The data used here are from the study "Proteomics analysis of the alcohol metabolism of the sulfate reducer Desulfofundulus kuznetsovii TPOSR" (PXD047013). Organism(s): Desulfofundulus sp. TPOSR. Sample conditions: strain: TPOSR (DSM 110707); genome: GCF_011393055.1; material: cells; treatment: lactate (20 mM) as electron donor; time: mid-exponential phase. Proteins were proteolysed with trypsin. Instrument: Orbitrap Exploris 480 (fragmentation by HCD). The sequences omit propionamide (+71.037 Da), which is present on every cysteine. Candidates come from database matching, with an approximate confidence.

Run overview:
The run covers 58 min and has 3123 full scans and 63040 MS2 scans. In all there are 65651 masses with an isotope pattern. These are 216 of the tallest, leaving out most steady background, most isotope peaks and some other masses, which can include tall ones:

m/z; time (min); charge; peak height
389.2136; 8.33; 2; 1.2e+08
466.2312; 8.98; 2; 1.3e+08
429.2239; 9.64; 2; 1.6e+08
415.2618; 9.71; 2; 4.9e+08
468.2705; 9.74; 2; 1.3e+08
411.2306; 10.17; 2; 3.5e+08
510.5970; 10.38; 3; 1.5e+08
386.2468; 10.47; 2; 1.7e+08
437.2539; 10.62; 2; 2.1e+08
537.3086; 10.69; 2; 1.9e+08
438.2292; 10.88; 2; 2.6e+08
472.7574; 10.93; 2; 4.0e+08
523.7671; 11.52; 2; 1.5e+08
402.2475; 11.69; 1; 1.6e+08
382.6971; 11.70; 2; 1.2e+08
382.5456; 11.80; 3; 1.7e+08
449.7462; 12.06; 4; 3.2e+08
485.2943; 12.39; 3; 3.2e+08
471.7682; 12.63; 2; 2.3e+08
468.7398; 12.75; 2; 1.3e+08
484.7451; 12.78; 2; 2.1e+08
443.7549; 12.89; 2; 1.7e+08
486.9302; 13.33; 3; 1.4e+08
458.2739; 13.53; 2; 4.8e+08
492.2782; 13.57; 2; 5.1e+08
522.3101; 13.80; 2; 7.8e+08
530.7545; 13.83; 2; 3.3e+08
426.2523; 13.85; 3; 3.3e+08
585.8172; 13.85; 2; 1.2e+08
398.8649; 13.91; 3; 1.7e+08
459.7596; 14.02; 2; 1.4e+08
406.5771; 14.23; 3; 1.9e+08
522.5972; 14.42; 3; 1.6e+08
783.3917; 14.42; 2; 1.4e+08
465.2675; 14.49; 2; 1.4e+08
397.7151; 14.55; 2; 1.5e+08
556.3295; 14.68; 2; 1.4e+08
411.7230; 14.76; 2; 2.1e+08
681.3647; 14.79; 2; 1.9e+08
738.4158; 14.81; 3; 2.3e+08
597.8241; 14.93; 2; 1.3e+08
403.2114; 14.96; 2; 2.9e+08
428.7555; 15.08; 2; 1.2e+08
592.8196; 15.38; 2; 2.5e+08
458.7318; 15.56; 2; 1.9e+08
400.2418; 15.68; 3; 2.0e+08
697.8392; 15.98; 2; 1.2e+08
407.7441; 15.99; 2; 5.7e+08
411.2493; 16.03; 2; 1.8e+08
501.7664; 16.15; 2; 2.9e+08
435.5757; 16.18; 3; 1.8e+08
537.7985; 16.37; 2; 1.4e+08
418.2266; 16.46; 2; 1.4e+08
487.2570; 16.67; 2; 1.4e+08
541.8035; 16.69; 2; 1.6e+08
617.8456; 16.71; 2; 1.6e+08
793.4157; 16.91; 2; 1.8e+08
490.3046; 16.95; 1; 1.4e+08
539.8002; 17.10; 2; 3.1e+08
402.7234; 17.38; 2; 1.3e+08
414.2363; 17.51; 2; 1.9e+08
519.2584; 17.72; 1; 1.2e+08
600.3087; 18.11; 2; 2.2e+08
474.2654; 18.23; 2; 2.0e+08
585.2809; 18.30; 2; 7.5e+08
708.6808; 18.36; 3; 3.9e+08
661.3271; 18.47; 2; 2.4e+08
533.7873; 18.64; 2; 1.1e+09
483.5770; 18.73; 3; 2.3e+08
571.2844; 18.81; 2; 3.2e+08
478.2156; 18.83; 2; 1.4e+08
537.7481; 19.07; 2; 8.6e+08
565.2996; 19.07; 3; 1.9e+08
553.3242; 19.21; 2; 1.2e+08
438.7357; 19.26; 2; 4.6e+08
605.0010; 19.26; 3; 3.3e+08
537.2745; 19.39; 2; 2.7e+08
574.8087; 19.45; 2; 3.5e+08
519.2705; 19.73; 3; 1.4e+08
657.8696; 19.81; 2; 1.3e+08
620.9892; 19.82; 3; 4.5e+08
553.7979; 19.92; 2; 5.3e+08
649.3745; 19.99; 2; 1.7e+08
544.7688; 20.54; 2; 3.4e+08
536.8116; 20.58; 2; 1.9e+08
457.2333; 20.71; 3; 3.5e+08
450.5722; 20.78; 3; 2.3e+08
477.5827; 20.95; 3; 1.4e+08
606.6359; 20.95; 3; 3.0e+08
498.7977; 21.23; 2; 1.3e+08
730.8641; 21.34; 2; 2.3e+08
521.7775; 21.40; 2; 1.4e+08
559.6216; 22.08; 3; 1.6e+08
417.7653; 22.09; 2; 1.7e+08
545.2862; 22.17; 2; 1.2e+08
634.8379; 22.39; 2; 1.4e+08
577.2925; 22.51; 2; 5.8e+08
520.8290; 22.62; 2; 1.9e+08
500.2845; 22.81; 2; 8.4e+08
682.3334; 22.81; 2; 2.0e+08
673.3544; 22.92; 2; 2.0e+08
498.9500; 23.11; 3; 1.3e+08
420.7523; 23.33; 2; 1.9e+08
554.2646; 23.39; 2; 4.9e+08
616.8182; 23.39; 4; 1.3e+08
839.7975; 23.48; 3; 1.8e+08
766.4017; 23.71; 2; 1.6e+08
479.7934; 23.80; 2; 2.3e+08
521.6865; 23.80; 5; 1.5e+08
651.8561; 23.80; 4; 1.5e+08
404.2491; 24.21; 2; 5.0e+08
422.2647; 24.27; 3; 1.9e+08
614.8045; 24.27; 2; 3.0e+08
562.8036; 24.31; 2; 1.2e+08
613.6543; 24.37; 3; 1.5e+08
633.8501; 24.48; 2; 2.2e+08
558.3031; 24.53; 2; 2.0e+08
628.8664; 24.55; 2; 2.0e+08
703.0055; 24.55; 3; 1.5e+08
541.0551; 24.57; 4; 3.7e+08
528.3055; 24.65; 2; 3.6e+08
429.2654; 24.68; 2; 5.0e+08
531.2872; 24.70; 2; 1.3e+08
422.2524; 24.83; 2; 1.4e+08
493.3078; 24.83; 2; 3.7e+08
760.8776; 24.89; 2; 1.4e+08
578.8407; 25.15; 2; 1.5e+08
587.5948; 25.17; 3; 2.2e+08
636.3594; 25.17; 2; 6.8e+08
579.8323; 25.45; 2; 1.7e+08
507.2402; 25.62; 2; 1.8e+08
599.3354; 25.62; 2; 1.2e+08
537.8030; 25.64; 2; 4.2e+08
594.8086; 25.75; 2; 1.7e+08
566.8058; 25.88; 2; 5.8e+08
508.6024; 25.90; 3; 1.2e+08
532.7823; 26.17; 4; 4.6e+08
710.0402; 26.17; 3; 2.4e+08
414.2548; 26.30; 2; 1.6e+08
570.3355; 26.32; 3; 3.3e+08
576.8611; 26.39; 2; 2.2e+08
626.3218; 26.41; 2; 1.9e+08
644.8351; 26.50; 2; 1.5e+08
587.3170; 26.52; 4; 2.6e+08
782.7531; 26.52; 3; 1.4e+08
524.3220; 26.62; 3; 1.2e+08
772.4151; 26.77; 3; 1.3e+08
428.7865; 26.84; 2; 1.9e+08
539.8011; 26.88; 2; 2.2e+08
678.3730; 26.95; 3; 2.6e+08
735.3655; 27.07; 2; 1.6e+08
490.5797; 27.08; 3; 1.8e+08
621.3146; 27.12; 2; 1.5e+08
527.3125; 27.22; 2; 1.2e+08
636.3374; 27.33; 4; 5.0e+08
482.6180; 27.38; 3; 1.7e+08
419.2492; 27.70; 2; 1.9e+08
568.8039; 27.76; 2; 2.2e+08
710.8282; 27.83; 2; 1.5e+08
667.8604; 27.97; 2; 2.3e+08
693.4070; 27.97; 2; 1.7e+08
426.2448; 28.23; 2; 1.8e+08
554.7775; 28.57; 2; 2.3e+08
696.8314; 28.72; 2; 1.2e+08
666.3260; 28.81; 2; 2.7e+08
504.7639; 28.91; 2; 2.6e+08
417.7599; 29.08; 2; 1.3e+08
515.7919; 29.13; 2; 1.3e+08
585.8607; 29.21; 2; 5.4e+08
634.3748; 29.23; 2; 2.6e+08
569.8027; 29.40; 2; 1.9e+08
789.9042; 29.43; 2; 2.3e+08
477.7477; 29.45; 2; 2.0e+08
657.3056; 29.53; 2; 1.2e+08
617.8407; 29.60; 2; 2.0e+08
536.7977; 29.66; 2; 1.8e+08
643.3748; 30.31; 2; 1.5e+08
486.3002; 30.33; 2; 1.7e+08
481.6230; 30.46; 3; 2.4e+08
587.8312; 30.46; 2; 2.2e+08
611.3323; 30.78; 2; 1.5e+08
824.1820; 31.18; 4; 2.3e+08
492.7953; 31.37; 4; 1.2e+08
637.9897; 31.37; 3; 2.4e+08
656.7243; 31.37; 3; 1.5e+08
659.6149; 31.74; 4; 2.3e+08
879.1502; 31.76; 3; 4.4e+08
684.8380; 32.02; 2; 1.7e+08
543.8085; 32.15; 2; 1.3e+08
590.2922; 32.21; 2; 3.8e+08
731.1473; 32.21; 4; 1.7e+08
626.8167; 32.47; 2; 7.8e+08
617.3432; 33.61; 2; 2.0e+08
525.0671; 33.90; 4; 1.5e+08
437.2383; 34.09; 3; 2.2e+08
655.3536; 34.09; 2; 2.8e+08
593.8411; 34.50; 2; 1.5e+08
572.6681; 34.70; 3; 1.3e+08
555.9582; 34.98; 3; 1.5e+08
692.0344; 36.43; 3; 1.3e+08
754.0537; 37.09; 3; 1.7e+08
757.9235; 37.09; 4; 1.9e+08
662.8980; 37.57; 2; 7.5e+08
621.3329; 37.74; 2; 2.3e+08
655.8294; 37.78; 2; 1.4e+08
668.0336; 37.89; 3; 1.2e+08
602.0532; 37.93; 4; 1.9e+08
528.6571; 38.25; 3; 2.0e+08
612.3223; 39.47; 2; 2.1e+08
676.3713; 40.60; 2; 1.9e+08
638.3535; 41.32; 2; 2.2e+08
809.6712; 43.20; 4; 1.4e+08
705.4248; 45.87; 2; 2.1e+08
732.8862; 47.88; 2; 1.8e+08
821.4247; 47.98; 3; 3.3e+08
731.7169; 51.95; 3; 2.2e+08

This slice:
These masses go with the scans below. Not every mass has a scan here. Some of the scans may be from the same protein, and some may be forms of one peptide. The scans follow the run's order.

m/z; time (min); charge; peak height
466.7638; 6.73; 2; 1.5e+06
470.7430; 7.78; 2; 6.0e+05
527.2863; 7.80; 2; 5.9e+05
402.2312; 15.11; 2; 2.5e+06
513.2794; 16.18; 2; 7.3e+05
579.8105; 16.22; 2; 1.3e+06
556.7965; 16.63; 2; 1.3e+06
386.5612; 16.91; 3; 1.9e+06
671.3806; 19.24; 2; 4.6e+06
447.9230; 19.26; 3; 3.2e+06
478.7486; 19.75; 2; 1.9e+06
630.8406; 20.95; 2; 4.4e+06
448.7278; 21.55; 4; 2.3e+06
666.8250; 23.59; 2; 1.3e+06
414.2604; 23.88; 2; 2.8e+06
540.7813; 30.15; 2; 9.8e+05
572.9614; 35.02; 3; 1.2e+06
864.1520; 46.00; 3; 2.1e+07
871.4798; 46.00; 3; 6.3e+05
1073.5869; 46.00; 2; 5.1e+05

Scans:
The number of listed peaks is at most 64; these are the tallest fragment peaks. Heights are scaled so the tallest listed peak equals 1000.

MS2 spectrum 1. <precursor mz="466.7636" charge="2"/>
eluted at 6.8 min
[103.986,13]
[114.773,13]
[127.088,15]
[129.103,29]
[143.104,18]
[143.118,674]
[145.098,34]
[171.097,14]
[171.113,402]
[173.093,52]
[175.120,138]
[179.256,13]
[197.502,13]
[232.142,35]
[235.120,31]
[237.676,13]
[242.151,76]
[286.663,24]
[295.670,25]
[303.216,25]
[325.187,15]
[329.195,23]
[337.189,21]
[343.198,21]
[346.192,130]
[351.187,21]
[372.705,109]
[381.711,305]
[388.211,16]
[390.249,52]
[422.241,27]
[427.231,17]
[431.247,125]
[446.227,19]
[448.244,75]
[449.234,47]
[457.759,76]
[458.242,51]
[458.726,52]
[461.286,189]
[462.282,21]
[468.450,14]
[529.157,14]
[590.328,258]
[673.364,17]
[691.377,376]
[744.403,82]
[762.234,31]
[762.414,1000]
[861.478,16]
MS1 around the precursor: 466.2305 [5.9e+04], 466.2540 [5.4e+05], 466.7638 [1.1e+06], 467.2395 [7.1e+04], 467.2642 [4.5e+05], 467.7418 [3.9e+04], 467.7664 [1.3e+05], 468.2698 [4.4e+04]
Proposed peptides:
1. AVATEASKR: 0.99
Annotation: 762.414: y7, 143.118: a2, 171.113: b2, 691.377: y6, 381.711: y7(2+), 590.328: y5, 461.286: y4, 175.120: y1, 346.192: y6(2+), 431.247: y8(2+), 372.705: y7-18(2+), 744.403: y7-18, 242.151: b3, 457.759: p-18(2+), 173.093: internal AT, 390.249: y3, 145.098: internal AT-28, 422.241: y8-18(2+), 303.216: y2, 295.670: y5(2+), 286.663: y5-18(2+), 343.198: b4, 337.189: y6-18(2+), 673.364: y6-18, 861.478: y8, 325.187: b4-18

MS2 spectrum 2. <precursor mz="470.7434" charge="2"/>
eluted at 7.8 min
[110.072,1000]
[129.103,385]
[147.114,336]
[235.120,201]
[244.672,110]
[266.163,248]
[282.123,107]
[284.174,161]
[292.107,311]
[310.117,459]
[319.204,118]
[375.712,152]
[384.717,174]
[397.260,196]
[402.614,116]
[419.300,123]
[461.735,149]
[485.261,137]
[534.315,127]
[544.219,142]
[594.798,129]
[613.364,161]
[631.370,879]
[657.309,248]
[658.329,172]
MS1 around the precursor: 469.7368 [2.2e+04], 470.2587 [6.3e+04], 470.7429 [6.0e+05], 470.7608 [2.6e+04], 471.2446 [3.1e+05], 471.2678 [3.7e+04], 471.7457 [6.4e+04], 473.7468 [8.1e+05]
Proposed peptides:
1. GDHPHIHK: 0.99
Annotation: 110.072: immonium H, 631.370: y5, 310.117: b3, 129.103: y1-18, 147.114: y1, 292.107: b3-18, 266.163: y2-18, 657.309: b6, 235.120: internal HP, 397.260: y3, 384.717: y6(2+), 284.174: y2, 461.735: p-18(2+), 544.219: b5, 485.261: internal HPHI, 534.315: y4, 282.123: a3

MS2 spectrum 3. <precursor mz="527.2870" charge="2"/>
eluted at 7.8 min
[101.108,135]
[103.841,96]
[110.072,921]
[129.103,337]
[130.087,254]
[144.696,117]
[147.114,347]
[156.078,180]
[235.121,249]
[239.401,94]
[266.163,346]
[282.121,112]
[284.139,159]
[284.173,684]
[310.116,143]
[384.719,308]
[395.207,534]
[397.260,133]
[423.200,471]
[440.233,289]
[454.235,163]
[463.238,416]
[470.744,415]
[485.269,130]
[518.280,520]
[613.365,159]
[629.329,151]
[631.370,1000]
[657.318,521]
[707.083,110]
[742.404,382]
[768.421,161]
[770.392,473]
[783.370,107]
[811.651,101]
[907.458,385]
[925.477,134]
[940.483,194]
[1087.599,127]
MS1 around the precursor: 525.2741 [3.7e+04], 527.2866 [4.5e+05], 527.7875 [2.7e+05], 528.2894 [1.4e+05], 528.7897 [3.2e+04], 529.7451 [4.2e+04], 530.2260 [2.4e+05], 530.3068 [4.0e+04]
Relative to scan 2, the neutral mass is about 113.09 Da heavier. The two peak together, so the shorter may have broken off the longer in the ion source. The peaks in common include scan 2's y1, y2, y3, y5 and y6(2+). Shifted by that mass: that scan's b3 to 423.200 (b4 here), b5 to 657.318 (b6 here), b6 to 770.392 (b7 here).
Proposed peptides:
1. IGDHPHIHK: 0.99
Annotation: 631.370: y5, 110.072: immonium H, 284.173: y2, 395.207: a4, 657.318: b6, 518.280: p-18(2+), 770.392: b7, 423.200: b4, 470.744: y8(2+), 907.458: b8, 742.404: a7, 147.114: y1, 266.163: y2-18, 129.103: y1-18, 384.719: y6(2+), 130.087: y1-17, 235.121: internal HP, 940.483: y8, 454.235: b8(2+), 768.421: y6, 310.116: internal GDH, 101.108: immonium K, 397.260: y3

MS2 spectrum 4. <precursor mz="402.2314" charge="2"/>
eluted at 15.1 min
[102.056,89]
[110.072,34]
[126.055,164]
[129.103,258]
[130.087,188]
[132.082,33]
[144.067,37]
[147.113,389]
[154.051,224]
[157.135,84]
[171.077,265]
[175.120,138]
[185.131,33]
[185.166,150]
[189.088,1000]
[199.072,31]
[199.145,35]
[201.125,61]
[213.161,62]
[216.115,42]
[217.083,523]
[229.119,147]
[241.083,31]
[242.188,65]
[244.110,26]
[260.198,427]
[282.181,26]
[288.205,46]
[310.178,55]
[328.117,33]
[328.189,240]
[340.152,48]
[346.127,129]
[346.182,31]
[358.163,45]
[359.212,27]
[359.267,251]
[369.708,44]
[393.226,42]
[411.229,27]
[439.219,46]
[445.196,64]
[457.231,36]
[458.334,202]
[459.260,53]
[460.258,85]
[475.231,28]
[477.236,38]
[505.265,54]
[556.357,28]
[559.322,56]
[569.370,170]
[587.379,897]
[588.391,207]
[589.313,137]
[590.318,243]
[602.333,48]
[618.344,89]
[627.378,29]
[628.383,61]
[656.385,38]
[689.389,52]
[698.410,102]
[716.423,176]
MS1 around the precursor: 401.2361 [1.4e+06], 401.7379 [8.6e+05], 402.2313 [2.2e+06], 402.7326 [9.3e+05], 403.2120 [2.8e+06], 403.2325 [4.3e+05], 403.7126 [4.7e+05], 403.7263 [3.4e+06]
Proposed peptides:
1. SEEVVLK: 0.99
Annotation: 189.088: a2, 587.379: y5, 217.083: b2, 260.198: y2, 147.113: y1, 129.103: y1-18, 359.267: y3, 328.189: internal EVV, 458.334: y4, 130.087: y1-17, 716.423: y6, 569.370: y5-18, 185.166: internal VL-28, 229.119: internal EV, 346.127: b3, 698.410: y6-18, 102.056: immonium E, 242.188: y2-18, 445.196: b4, 213.161: internal VL, 201.125: internal EV-28, 310.178: internal EVV-18, 340.152: internal EEV-18, 358.163: internal EEV, 393.226: p-18(2+), 457.231: internal EEVV, 199.145: internal VV, 328.117: b3-18, 199.072: b2-18

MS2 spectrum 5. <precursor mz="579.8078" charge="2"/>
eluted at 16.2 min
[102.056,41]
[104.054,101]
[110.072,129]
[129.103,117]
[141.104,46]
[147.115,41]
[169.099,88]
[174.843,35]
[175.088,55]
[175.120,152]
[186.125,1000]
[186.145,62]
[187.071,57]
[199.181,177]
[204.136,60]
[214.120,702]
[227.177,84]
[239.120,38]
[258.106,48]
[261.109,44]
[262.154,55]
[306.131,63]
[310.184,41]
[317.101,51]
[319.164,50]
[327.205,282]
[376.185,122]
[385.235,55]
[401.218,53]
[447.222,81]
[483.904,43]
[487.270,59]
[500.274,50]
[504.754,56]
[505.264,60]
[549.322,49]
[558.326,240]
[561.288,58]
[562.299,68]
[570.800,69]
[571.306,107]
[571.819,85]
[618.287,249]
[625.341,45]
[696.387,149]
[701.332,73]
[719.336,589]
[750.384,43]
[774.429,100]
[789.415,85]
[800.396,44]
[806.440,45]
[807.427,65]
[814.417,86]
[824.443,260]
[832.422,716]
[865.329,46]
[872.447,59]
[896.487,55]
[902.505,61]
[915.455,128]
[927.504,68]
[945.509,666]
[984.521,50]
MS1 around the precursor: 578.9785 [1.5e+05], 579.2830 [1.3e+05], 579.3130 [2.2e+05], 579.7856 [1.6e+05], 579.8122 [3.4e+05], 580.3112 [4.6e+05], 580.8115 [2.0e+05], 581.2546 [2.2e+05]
Proposed peptides:
1. NVILTGNAGDGK: 0.90
Annotation: 186.125: a2, 832.422: y9, 214.120: b2, 945.509: y10, 719.336: y8, 327.205: b3, 618.287: y7, 199.181: internal IL-28, 376.185: y4, 129.103: y1-18, 571.306: p-17(2+), 814.417: y9-18, 227.177: internal IL, 447.222: y5, 701.332: y8-18, 927.504: y10-18, 204.136: y2, 319.164: y3, 147.115: y1

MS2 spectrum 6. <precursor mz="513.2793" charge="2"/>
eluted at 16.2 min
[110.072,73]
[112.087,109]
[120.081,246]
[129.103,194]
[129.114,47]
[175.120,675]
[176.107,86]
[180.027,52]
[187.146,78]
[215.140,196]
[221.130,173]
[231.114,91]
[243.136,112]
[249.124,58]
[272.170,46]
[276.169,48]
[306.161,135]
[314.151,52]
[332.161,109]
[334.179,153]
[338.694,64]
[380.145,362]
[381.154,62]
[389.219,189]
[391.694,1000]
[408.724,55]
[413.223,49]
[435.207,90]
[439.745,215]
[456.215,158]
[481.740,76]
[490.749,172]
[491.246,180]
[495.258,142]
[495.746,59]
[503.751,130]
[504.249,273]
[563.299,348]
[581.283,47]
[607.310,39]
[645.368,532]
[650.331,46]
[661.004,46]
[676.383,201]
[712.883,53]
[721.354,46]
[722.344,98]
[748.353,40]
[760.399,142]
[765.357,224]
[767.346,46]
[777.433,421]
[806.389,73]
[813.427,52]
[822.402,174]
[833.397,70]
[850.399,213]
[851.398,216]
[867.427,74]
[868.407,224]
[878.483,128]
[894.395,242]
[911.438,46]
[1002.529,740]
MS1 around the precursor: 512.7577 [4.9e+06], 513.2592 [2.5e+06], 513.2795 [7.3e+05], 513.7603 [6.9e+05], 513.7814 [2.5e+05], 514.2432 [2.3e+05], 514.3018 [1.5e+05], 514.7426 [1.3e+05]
Proposed peptides:
1. FTTIKEMR: 0.99
Annotation: 175.120: y1, 777.433: y6, 563.299: y4, 120.081: immonium F, 439.745: y7(2+), 676.383: y5, 389.219: y6(2+), 221.130: a2, 760.399: y6-17, 306.161: y2, 878.483: y7, 332.161: b3-18, 112.087: immonium R-17, 231.114: b2-18, 435.207: y3, 338.694: y5(2+), 249.124: b2, 129.114: immonium R

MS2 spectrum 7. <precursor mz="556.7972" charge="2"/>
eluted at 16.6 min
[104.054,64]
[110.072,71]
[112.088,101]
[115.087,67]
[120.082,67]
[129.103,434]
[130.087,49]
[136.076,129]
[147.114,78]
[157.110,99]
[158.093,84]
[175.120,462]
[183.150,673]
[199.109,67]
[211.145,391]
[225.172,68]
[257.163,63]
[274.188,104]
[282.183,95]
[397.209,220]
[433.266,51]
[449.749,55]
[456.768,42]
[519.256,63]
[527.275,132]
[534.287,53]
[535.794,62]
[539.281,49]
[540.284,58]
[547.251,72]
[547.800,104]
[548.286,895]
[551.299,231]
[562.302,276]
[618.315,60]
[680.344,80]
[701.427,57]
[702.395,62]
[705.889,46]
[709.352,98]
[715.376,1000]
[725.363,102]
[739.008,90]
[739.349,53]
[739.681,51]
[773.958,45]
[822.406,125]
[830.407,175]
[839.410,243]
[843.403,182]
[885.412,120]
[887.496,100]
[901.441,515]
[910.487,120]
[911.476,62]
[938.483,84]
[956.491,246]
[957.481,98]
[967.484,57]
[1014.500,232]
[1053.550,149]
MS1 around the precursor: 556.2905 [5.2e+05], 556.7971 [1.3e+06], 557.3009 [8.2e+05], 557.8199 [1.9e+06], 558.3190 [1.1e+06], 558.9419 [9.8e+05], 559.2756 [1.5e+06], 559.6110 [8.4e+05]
Proposed peptides:
1. RLYEYNVR: 0.99
Annotation: 548.286: p-17(2+), 175.120: y1, 562.302: b4, 956.491: y7, 839.410: b6, 551.299: y4, 843.403: y6, 136.076: immonium Y, 910.487: a7, 274.188: y2, 547.800: p-18(2+), 725.363: b5, 112.088: immonium R-17, 157.110: y1-18, 938.483: b7, 158.093: y1-17, 680.344: y5, 257.163: y2-17, 433.266: b3

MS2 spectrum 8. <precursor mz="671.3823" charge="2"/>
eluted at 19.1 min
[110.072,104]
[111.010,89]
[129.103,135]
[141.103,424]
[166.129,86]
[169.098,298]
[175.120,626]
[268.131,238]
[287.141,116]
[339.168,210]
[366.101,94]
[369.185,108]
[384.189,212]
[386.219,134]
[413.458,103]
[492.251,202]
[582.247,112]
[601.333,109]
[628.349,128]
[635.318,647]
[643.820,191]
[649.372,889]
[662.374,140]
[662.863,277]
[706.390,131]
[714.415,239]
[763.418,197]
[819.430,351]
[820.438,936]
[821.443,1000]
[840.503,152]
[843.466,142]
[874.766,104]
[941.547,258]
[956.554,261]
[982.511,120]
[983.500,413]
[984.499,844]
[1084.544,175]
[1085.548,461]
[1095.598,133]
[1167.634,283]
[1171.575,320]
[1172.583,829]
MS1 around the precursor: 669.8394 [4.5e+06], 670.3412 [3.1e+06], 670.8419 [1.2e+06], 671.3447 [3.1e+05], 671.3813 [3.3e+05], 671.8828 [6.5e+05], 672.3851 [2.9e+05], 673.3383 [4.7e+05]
Proposed peptides:
1. TQRLEIVTPER: 0.99
Annotation: 175.120: y1, 1167.634: b10, 662.863: p-17(2+), 956.554: y8, 941.547: b8, 714.415: y6, 384.189: y3-17, 840.503: b7, 843.466: y7, 662.374: p-18(2+), 386.219: b3, 628.349: b5, 287.141: y2-17, 601.333: y5, 369.185: b3-17

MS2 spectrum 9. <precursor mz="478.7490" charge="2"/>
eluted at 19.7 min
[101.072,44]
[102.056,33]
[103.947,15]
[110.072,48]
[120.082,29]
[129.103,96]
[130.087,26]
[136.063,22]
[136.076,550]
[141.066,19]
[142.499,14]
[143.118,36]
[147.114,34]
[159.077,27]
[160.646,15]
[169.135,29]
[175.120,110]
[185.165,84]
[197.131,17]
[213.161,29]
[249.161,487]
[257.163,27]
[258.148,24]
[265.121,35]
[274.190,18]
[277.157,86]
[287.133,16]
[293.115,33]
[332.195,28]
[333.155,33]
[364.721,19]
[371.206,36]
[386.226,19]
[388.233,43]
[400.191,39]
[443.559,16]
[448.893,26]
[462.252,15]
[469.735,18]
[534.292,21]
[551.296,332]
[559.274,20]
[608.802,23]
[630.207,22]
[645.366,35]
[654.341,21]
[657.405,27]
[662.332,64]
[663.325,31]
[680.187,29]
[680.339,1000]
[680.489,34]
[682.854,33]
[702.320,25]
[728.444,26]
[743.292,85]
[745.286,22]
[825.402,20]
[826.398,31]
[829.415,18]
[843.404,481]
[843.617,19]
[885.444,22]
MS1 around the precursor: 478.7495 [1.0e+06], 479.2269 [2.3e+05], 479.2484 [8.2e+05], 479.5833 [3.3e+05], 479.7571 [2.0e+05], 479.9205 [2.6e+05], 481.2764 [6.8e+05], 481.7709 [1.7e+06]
Against scan 7, this peptide measures about 156.10 Da lighter. The peaks in common include that scan's y1, y2, y4, y5 and y6.
Proposed peptides:
1. LYEYNVR: 0.99
Annotation: 680.339: y5, 136.076: immonium Y, 249.161: a2, 843.404: y6, 551.296: y4, 175.120: y1, 277.157: b2, 662.332: y5-18, 388.233: y3, 371.206: y3-17, 265.121: internal YE-28, 293.115: internal YE, 102.056: immonium E, 257.163: y2-17, 825.402: y6-18, 274.190: y2

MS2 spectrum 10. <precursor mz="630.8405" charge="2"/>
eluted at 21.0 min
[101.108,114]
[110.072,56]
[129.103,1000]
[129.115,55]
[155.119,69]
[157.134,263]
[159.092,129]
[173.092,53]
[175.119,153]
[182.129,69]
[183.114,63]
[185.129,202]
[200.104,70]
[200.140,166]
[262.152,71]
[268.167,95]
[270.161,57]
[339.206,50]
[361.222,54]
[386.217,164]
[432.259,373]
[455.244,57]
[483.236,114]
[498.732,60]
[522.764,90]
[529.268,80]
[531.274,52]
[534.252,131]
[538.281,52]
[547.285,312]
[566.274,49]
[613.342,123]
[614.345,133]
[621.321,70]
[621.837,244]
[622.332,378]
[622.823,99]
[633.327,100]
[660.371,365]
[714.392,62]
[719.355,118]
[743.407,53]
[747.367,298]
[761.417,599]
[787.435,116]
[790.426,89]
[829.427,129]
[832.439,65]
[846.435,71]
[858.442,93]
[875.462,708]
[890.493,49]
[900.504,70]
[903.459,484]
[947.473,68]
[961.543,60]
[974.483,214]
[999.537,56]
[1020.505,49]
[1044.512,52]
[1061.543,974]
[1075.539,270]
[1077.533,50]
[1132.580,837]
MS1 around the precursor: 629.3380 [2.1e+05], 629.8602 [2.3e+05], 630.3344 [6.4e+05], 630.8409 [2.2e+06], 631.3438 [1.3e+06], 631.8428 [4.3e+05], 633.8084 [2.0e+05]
Proposed peptides:
1. KAWNTLDAVSR: 0.99
Annotation: 1061.543: y9, 1132.580: y10, 875.462: y8, 761.417: y7, 622.332: p-17(2+), 432.259: y4, 660.371: y6, 547.285: y5, 621.837: p-18(2+), 200.140: b2, 386.217: b3, 175.119: y1, 159.092: immonium W, 829.427: b7, 101.108: a1, 483.236: b4-17, 858.442: y8-17, 522.764: y9-17(2+), 529.268: y5-18, 262.152: y2, 182.129: b2-18, 183.114: b2-17, 714.392: b6, 999.537: b9, 129.115: immonium R, 361.222: y3, 743.407: y7-18, 531.274: y9(2+), 1044.512: y9-17

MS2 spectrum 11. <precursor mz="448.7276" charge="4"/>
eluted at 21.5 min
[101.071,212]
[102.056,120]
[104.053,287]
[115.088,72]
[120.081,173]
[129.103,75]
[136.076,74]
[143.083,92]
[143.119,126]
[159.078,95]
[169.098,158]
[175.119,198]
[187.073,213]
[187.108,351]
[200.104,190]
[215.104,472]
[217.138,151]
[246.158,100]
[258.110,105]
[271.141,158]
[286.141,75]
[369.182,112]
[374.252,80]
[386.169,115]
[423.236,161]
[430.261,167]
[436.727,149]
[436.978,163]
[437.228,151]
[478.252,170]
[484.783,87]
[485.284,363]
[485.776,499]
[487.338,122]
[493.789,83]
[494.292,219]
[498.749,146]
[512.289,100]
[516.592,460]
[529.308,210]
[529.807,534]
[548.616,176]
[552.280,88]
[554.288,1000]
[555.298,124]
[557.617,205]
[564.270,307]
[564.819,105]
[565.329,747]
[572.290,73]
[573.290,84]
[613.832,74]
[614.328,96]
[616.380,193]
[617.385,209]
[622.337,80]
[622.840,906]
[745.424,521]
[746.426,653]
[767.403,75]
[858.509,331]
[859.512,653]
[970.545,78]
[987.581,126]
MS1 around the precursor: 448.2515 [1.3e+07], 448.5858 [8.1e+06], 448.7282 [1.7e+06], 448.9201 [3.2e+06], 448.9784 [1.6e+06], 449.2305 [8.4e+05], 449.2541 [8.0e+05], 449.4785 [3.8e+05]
Proposed peptides:
1. MIDRNERPDLETFR: 0.99
Annotation: 554.288: y13(3+), 516.592: y12(3+), 564.270: b9(2+), 104.053: immonium M, 175.119: y1, 120.081: immonium F, 478.252: y11(3+), 423.236: y3, 217.138: a2, 102.056: immonium E, 552.280: y4, 573.290: y9-17(2+)

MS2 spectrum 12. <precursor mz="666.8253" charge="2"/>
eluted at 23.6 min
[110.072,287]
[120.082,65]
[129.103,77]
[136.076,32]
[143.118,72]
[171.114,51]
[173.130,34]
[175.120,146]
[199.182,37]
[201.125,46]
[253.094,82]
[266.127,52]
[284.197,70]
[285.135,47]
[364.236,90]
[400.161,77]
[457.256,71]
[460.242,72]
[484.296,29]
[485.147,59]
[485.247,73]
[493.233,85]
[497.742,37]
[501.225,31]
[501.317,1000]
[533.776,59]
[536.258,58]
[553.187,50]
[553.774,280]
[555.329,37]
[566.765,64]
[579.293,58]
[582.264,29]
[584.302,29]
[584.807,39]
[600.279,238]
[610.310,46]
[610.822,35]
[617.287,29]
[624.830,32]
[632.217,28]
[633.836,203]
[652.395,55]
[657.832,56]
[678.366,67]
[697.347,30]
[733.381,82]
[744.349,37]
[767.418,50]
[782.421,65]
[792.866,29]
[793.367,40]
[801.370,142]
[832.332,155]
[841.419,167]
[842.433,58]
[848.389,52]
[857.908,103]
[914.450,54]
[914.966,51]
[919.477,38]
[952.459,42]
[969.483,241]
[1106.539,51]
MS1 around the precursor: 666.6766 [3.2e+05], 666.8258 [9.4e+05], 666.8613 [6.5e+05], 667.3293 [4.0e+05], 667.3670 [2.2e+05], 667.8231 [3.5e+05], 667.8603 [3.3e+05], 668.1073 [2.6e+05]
Proposed peptides: unassigned

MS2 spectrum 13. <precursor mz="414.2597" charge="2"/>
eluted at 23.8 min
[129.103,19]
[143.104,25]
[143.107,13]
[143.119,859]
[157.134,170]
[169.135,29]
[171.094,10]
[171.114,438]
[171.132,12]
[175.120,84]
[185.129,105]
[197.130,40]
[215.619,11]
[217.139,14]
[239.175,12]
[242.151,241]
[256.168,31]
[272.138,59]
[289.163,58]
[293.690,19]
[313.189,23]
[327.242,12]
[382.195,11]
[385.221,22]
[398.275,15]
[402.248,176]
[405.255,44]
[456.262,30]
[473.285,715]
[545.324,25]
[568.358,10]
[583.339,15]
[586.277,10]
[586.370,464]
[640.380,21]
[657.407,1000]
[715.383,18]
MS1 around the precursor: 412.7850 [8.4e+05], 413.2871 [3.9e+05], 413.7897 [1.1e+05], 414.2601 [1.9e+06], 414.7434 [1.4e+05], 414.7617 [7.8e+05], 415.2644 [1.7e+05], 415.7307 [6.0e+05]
Proposed peptides:
1. GIALALNR: 0.99
Annotation: 657.407: y6, 143.119: a2, 473.285: y4, 586.370: y5, 171.114: b2, 242.151: b3, 402.248: y3, 157.134: internal IA-28, 185.129: internal IA, 175.120: y1, 272.138: y2-17, 289.163: y2, 405.255: p-18(2+), 256.168: internal ALA, 456.262: y4-17, 385.221: y3-17, 640.380: y6-17, 293.690: y5(2+)

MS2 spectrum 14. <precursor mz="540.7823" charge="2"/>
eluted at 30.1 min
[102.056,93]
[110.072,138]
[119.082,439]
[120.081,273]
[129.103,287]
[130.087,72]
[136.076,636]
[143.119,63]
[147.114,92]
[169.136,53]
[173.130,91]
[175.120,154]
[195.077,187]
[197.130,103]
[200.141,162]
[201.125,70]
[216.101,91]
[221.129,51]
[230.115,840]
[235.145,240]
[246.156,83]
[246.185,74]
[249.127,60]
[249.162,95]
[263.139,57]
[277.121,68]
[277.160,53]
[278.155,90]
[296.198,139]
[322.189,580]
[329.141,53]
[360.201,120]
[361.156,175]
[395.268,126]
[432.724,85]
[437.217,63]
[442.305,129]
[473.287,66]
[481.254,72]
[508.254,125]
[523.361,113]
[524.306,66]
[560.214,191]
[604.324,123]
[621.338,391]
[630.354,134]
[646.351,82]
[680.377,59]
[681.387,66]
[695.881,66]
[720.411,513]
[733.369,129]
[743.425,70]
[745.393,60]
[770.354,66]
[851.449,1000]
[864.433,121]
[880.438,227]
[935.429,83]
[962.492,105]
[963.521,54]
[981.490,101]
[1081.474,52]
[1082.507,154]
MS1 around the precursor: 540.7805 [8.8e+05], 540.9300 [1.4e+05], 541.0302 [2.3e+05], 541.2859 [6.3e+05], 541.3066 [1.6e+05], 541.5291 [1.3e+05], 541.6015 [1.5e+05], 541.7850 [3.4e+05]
Proposed peptides:
1. TQMVLADFR: 0.99
Annotation: 851.449: y7, 230.115: b2, 322.189: y2, 720.411: y6, 621.338: y5, 120.081: immonium F, 361.156: b3, 175.120: y1, 508.254: y4, 481.254: y8-18(2+), 437.217: y3

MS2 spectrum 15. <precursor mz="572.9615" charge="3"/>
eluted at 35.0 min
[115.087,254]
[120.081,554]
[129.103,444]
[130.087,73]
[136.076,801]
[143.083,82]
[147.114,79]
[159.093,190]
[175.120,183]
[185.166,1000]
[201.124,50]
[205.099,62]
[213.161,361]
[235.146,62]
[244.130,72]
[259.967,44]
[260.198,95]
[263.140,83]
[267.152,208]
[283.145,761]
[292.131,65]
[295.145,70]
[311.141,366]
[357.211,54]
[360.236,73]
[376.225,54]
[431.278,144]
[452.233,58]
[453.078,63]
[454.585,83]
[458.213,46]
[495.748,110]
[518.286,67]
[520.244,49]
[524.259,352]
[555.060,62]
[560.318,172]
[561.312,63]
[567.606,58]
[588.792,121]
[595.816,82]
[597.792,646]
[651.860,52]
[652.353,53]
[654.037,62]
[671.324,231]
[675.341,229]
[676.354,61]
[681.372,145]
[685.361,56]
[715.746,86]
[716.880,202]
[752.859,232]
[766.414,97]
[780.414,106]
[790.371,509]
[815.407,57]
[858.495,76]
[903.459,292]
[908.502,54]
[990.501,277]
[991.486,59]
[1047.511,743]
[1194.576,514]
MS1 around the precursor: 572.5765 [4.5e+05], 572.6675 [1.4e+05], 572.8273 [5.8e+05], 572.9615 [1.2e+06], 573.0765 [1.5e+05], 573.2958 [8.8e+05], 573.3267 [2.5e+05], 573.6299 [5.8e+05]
Proposed peptides:
1. LVYFFGSLDDEAGKR: 0.99
Annotation: 185.166: a2, 136.076: immonium Y, 283.145: internal YF-28, 1047.511: y10, 597.792: y11(2+), 120.081: immonium F, 1194.576: y11, 790.371: y7, 311.141: internal YF, 213.161: b2, 524.259: y10(2+), 903.459: y8, 990.501: y9, 752.859: y13(2+), 671.324: y12(2+), 675.341: y6, 267.152: internal FF-28, 175.120: y1, 560.318: y5, 431.278: y4, 588.792: y11-18(2+), 495.748: y9(2+), 263.140: internal VY, 360.236: y3, 295.145: internal FF, 292.131: internal FGS, 205.099: internal FG, 235.146: internal VY-28, 452.233: y8(2+), 376.225: b3, 652.353: b5-18, 201.124: internal SL, 458.213: internal YFF

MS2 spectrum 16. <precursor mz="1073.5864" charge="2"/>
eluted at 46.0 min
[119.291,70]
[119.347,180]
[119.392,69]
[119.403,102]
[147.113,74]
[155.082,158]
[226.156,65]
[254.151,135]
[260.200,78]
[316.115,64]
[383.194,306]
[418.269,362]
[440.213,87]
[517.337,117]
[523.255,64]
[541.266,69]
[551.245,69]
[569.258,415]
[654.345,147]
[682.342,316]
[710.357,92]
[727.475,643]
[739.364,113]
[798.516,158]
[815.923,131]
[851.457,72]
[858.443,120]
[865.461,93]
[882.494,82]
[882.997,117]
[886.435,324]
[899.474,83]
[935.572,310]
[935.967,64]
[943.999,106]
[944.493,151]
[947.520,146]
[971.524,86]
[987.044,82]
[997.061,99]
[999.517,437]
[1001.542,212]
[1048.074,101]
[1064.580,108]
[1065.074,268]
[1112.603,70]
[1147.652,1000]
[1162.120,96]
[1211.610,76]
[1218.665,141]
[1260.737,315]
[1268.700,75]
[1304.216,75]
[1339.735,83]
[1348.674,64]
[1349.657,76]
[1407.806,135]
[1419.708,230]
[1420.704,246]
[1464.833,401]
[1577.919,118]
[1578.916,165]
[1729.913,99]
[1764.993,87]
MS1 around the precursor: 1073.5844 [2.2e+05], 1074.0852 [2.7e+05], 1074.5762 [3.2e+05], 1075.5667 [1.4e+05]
Proposed peptides:
1. PGVEGELGFLPDHAPLVSALK: 0.99
Annotation: 1147.652: y11, 727.475: y7, 999.517: b10, 569.258: b6, 1464.833: y14, 418.269: y4, 886.435: b9, 682.342: b7, 1260.737: y12, 935.572: y9, 383.194: b4, 1065.074: p-17(2+), 1420.704: b14 13C, 1419.708: b14, 1578.916: y15 13C, 798.516: y8, 155.082: b2, 944.493: b19(2+) 13C, 654.345: a7, 1407.806: y13, 254.151: b3, 858.443: a9, 1577.919: y15, 517.337: y5, 882.997: y17(2+) 13C, 739.364: b8, 1064.580: p-18(2+), 943.999: b19(2+), 710.357: b14(2+), 440.213: b5, 971.524: a10, 899.474: b18-18(2+), 882.494: y17(2+), 260.200: y2, 1211.610: b12, 147.113: y1, 551.245: b6-18, 541.266: a6, 226.156: a3, 316.115: internal EGE, 1348.674: b13

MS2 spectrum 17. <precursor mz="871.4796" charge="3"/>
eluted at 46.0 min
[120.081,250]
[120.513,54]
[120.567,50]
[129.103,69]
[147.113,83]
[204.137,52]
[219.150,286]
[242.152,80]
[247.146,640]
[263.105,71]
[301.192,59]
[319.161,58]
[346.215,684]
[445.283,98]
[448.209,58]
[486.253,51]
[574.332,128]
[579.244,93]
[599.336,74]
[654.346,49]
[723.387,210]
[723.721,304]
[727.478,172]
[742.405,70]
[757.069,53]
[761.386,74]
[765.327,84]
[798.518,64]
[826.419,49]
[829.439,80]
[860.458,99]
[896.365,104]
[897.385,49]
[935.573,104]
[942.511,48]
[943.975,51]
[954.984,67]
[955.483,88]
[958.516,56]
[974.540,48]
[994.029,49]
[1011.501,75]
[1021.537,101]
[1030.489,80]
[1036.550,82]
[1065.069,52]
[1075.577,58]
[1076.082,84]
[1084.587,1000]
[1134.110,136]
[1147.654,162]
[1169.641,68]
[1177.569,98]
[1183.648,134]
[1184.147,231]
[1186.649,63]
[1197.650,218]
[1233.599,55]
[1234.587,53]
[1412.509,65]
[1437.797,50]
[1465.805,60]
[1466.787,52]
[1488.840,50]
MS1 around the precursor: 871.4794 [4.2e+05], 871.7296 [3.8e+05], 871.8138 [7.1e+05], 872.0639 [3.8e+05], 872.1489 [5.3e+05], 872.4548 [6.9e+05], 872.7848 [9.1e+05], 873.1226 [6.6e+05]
Proposed peptides:
1. FVVVPGVEGELGFLPDHAPLVSALK and a sodium ion in place of a proton (+21.982 Da), position not fixed by the fragments: 0.40
Annotation: 1084.587: y21(2+), 346.215: b3, 247.146: b2, 219.150: a2, 120.081: immonium F, 1184.147: y23(2+) 13C, 727.478: y7, 1147.654: y11, 1134.110: y22(2+), 1183.648: y23(2+), 574.332: y11(2+), 935.573: y9, 445.283: b4, 1076.082: y21-18(2+) 13C, 147.113: y1, 129.103: y1-18, 798.518: y8, 1075.577: y21-18(2+)

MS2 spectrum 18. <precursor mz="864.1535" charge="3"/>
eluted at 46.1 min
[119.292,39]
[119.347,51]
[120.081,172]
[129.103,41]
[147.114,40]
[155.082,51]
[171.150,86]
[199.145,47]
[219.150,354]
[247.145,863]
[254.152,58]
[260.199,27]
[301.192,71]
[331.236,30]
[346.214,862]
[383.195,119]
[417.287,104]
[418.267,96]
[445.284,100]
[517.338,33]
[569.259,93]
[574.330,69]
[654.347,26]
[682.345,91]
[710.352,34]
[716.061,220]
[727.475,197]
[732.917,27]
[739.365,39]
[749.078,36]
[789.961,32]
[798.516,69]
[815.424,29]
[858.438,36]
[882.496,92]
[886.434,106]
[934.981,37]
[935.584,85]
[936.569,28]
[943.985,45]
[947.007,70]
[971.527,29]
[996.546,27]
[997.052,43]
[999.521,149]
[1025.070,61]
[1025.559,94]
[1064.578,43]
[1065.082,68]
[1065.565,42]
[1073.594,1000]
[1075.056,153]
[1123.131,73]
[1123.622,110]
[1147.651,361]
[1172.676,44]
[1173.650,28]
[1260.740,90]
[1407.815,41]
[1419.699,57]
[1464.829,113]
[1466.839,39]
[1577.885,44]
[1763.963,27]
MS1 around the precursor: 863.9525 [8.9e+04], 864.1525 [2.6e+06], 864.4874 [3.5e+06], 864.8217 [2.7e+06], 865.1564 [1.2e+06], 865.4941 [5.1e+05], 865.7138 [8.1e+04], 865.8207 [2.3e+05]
Compared with scan 16, the neutral mass is about 444.28 Da heavier. The two peak together, so the shorter may have broken off the longer in the ion source. Shared peaks include that scan's y7, y8, y9, y11, y12, y13, y14 and y17(2+).
Proposed peptides:
1. FVVVPGVEGELGFLPDHAPLVSALK: 0.99
Annotation: 1073.594: y21(2+), 247.145: b2, 346.214: b3, 1147.651: y11, 219.150: a2, 727.475: y7, 120.081: immonium F, 383.195: internal PGVE, 1464.829: y14, 417.287: a4, 445.284: b4, 418.267: y4, 569.259: internal PGVEGE, 882.496: y17(2+), 1260.740: y12, 171.150: internal VV-28, 935.584: y9, 1123.131: y22(2+), 947.007: y18(2+), 798.516: y8, 574.330: y11(2+), 1065.082: y21-17(2+), 1025.070: y20(2+), 254.152: internal VPG, 155.082: internal PG, 199.145: internal VV, 997.052: y19(2+) 13C, 1064.578: y21-18(2+), 1407.815: y13, 129.103: y1-18, 147.114: y1, 749.078: y22(3+), 517.338: y5, 331.236: y3, 996.546: y19(2+), 1763.963: y17, 260.199: y2, 732.917: y14(2+)

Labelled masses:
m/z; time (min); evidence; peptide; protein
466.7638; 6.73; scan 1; AVATEASKR; Serine/threonine protein kinase (A0A1M6E0S9)
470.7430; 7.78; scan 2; GDHPHIHK; Serine/threonine protein kinase (A0A1M6E0S9)
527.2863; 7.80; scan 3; IGDHPHIHK; Serine/threonine protein kinase (A0A1M6E0S9)
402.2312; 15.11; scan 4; SEEVVLK; Serine/threonine protein kinase (A0A1M6E0S9)
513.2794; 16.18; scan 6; FTTIKEMR; Serine/threonine protein kinase (A0A1M6E0S9)
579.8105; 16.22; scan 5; NVILTGNAGDGK; Serine/threonine protein kinase (A0A1M6E0S9)
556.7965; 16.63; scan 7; RLYEYNVR; Serine/threonine protein kinase (A0A1M6E0S9)
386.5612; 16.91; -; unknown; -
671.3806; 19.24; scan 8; TQRLEIVTPER; atpC
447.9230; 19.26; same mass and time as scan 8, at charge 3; TQRLEIVTPER; atpC
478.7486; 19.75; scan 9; LYEYNVR; Serine/threonine protein kinase (A0A1M6E0S9)
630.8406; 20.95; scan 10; KAWNTLDAVSR; Serine/threonine protein kinase (A0A1M6E0S9)
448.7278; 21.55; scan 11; MIDRNERPDLETFR; Serine/threonine protein kinase (A0A1M6E0S9)
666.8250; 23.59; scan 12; unknown; -
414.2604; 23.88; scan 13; GIALALNR; Serine/threonine protein kinase (A0A1M6E0S9)
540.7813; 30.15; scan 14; TQMVLADFR; Serine/threonine protein kinase (A0A1M6E0S9)
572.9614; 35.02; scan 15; LVYFFGSLDDEAGKR; Serine/threonine protein kinase (A0A1M6E0S9)
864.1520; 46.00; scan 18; FVVVPGVEGELGFLPDHAPLVSALK; atpC
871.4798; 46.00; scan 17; FVVVPGVEGELGFLPDHAPLVSALK + a sodium ion in place of a proton (+21.982 Da) (site open) (only a guess); atpC, if the peptide is right
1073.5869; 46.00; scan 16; PGVEGELGFLPDHAPLVSALK; atpC

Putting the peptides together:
- Scans 1, 2, 3, 4, 5, 6, 7, 9, 10, 11, 13, 14 and 15: 13 peptides of Serine/threonine protein kinase (SAMN02745219_01084, A0A1M6E0S9, Desulfofundulus thermosubterraneus). These scans cover residues 407-426, 471-478, 672-678, 734-747, 878-894, 1003-1014, 1182-1189, 1310-1324 and 1396-1404 of its 1517 residues.
- Scans 8, 16 and 18: 3 peptides of ATP synthase epsilon chain (atpC, A0A1M6HP96, Desulfofundulus thermosubterraneus). These scans cover residues 5-15 and 24-48 of its 133 residues. Scan 17 may belong here too.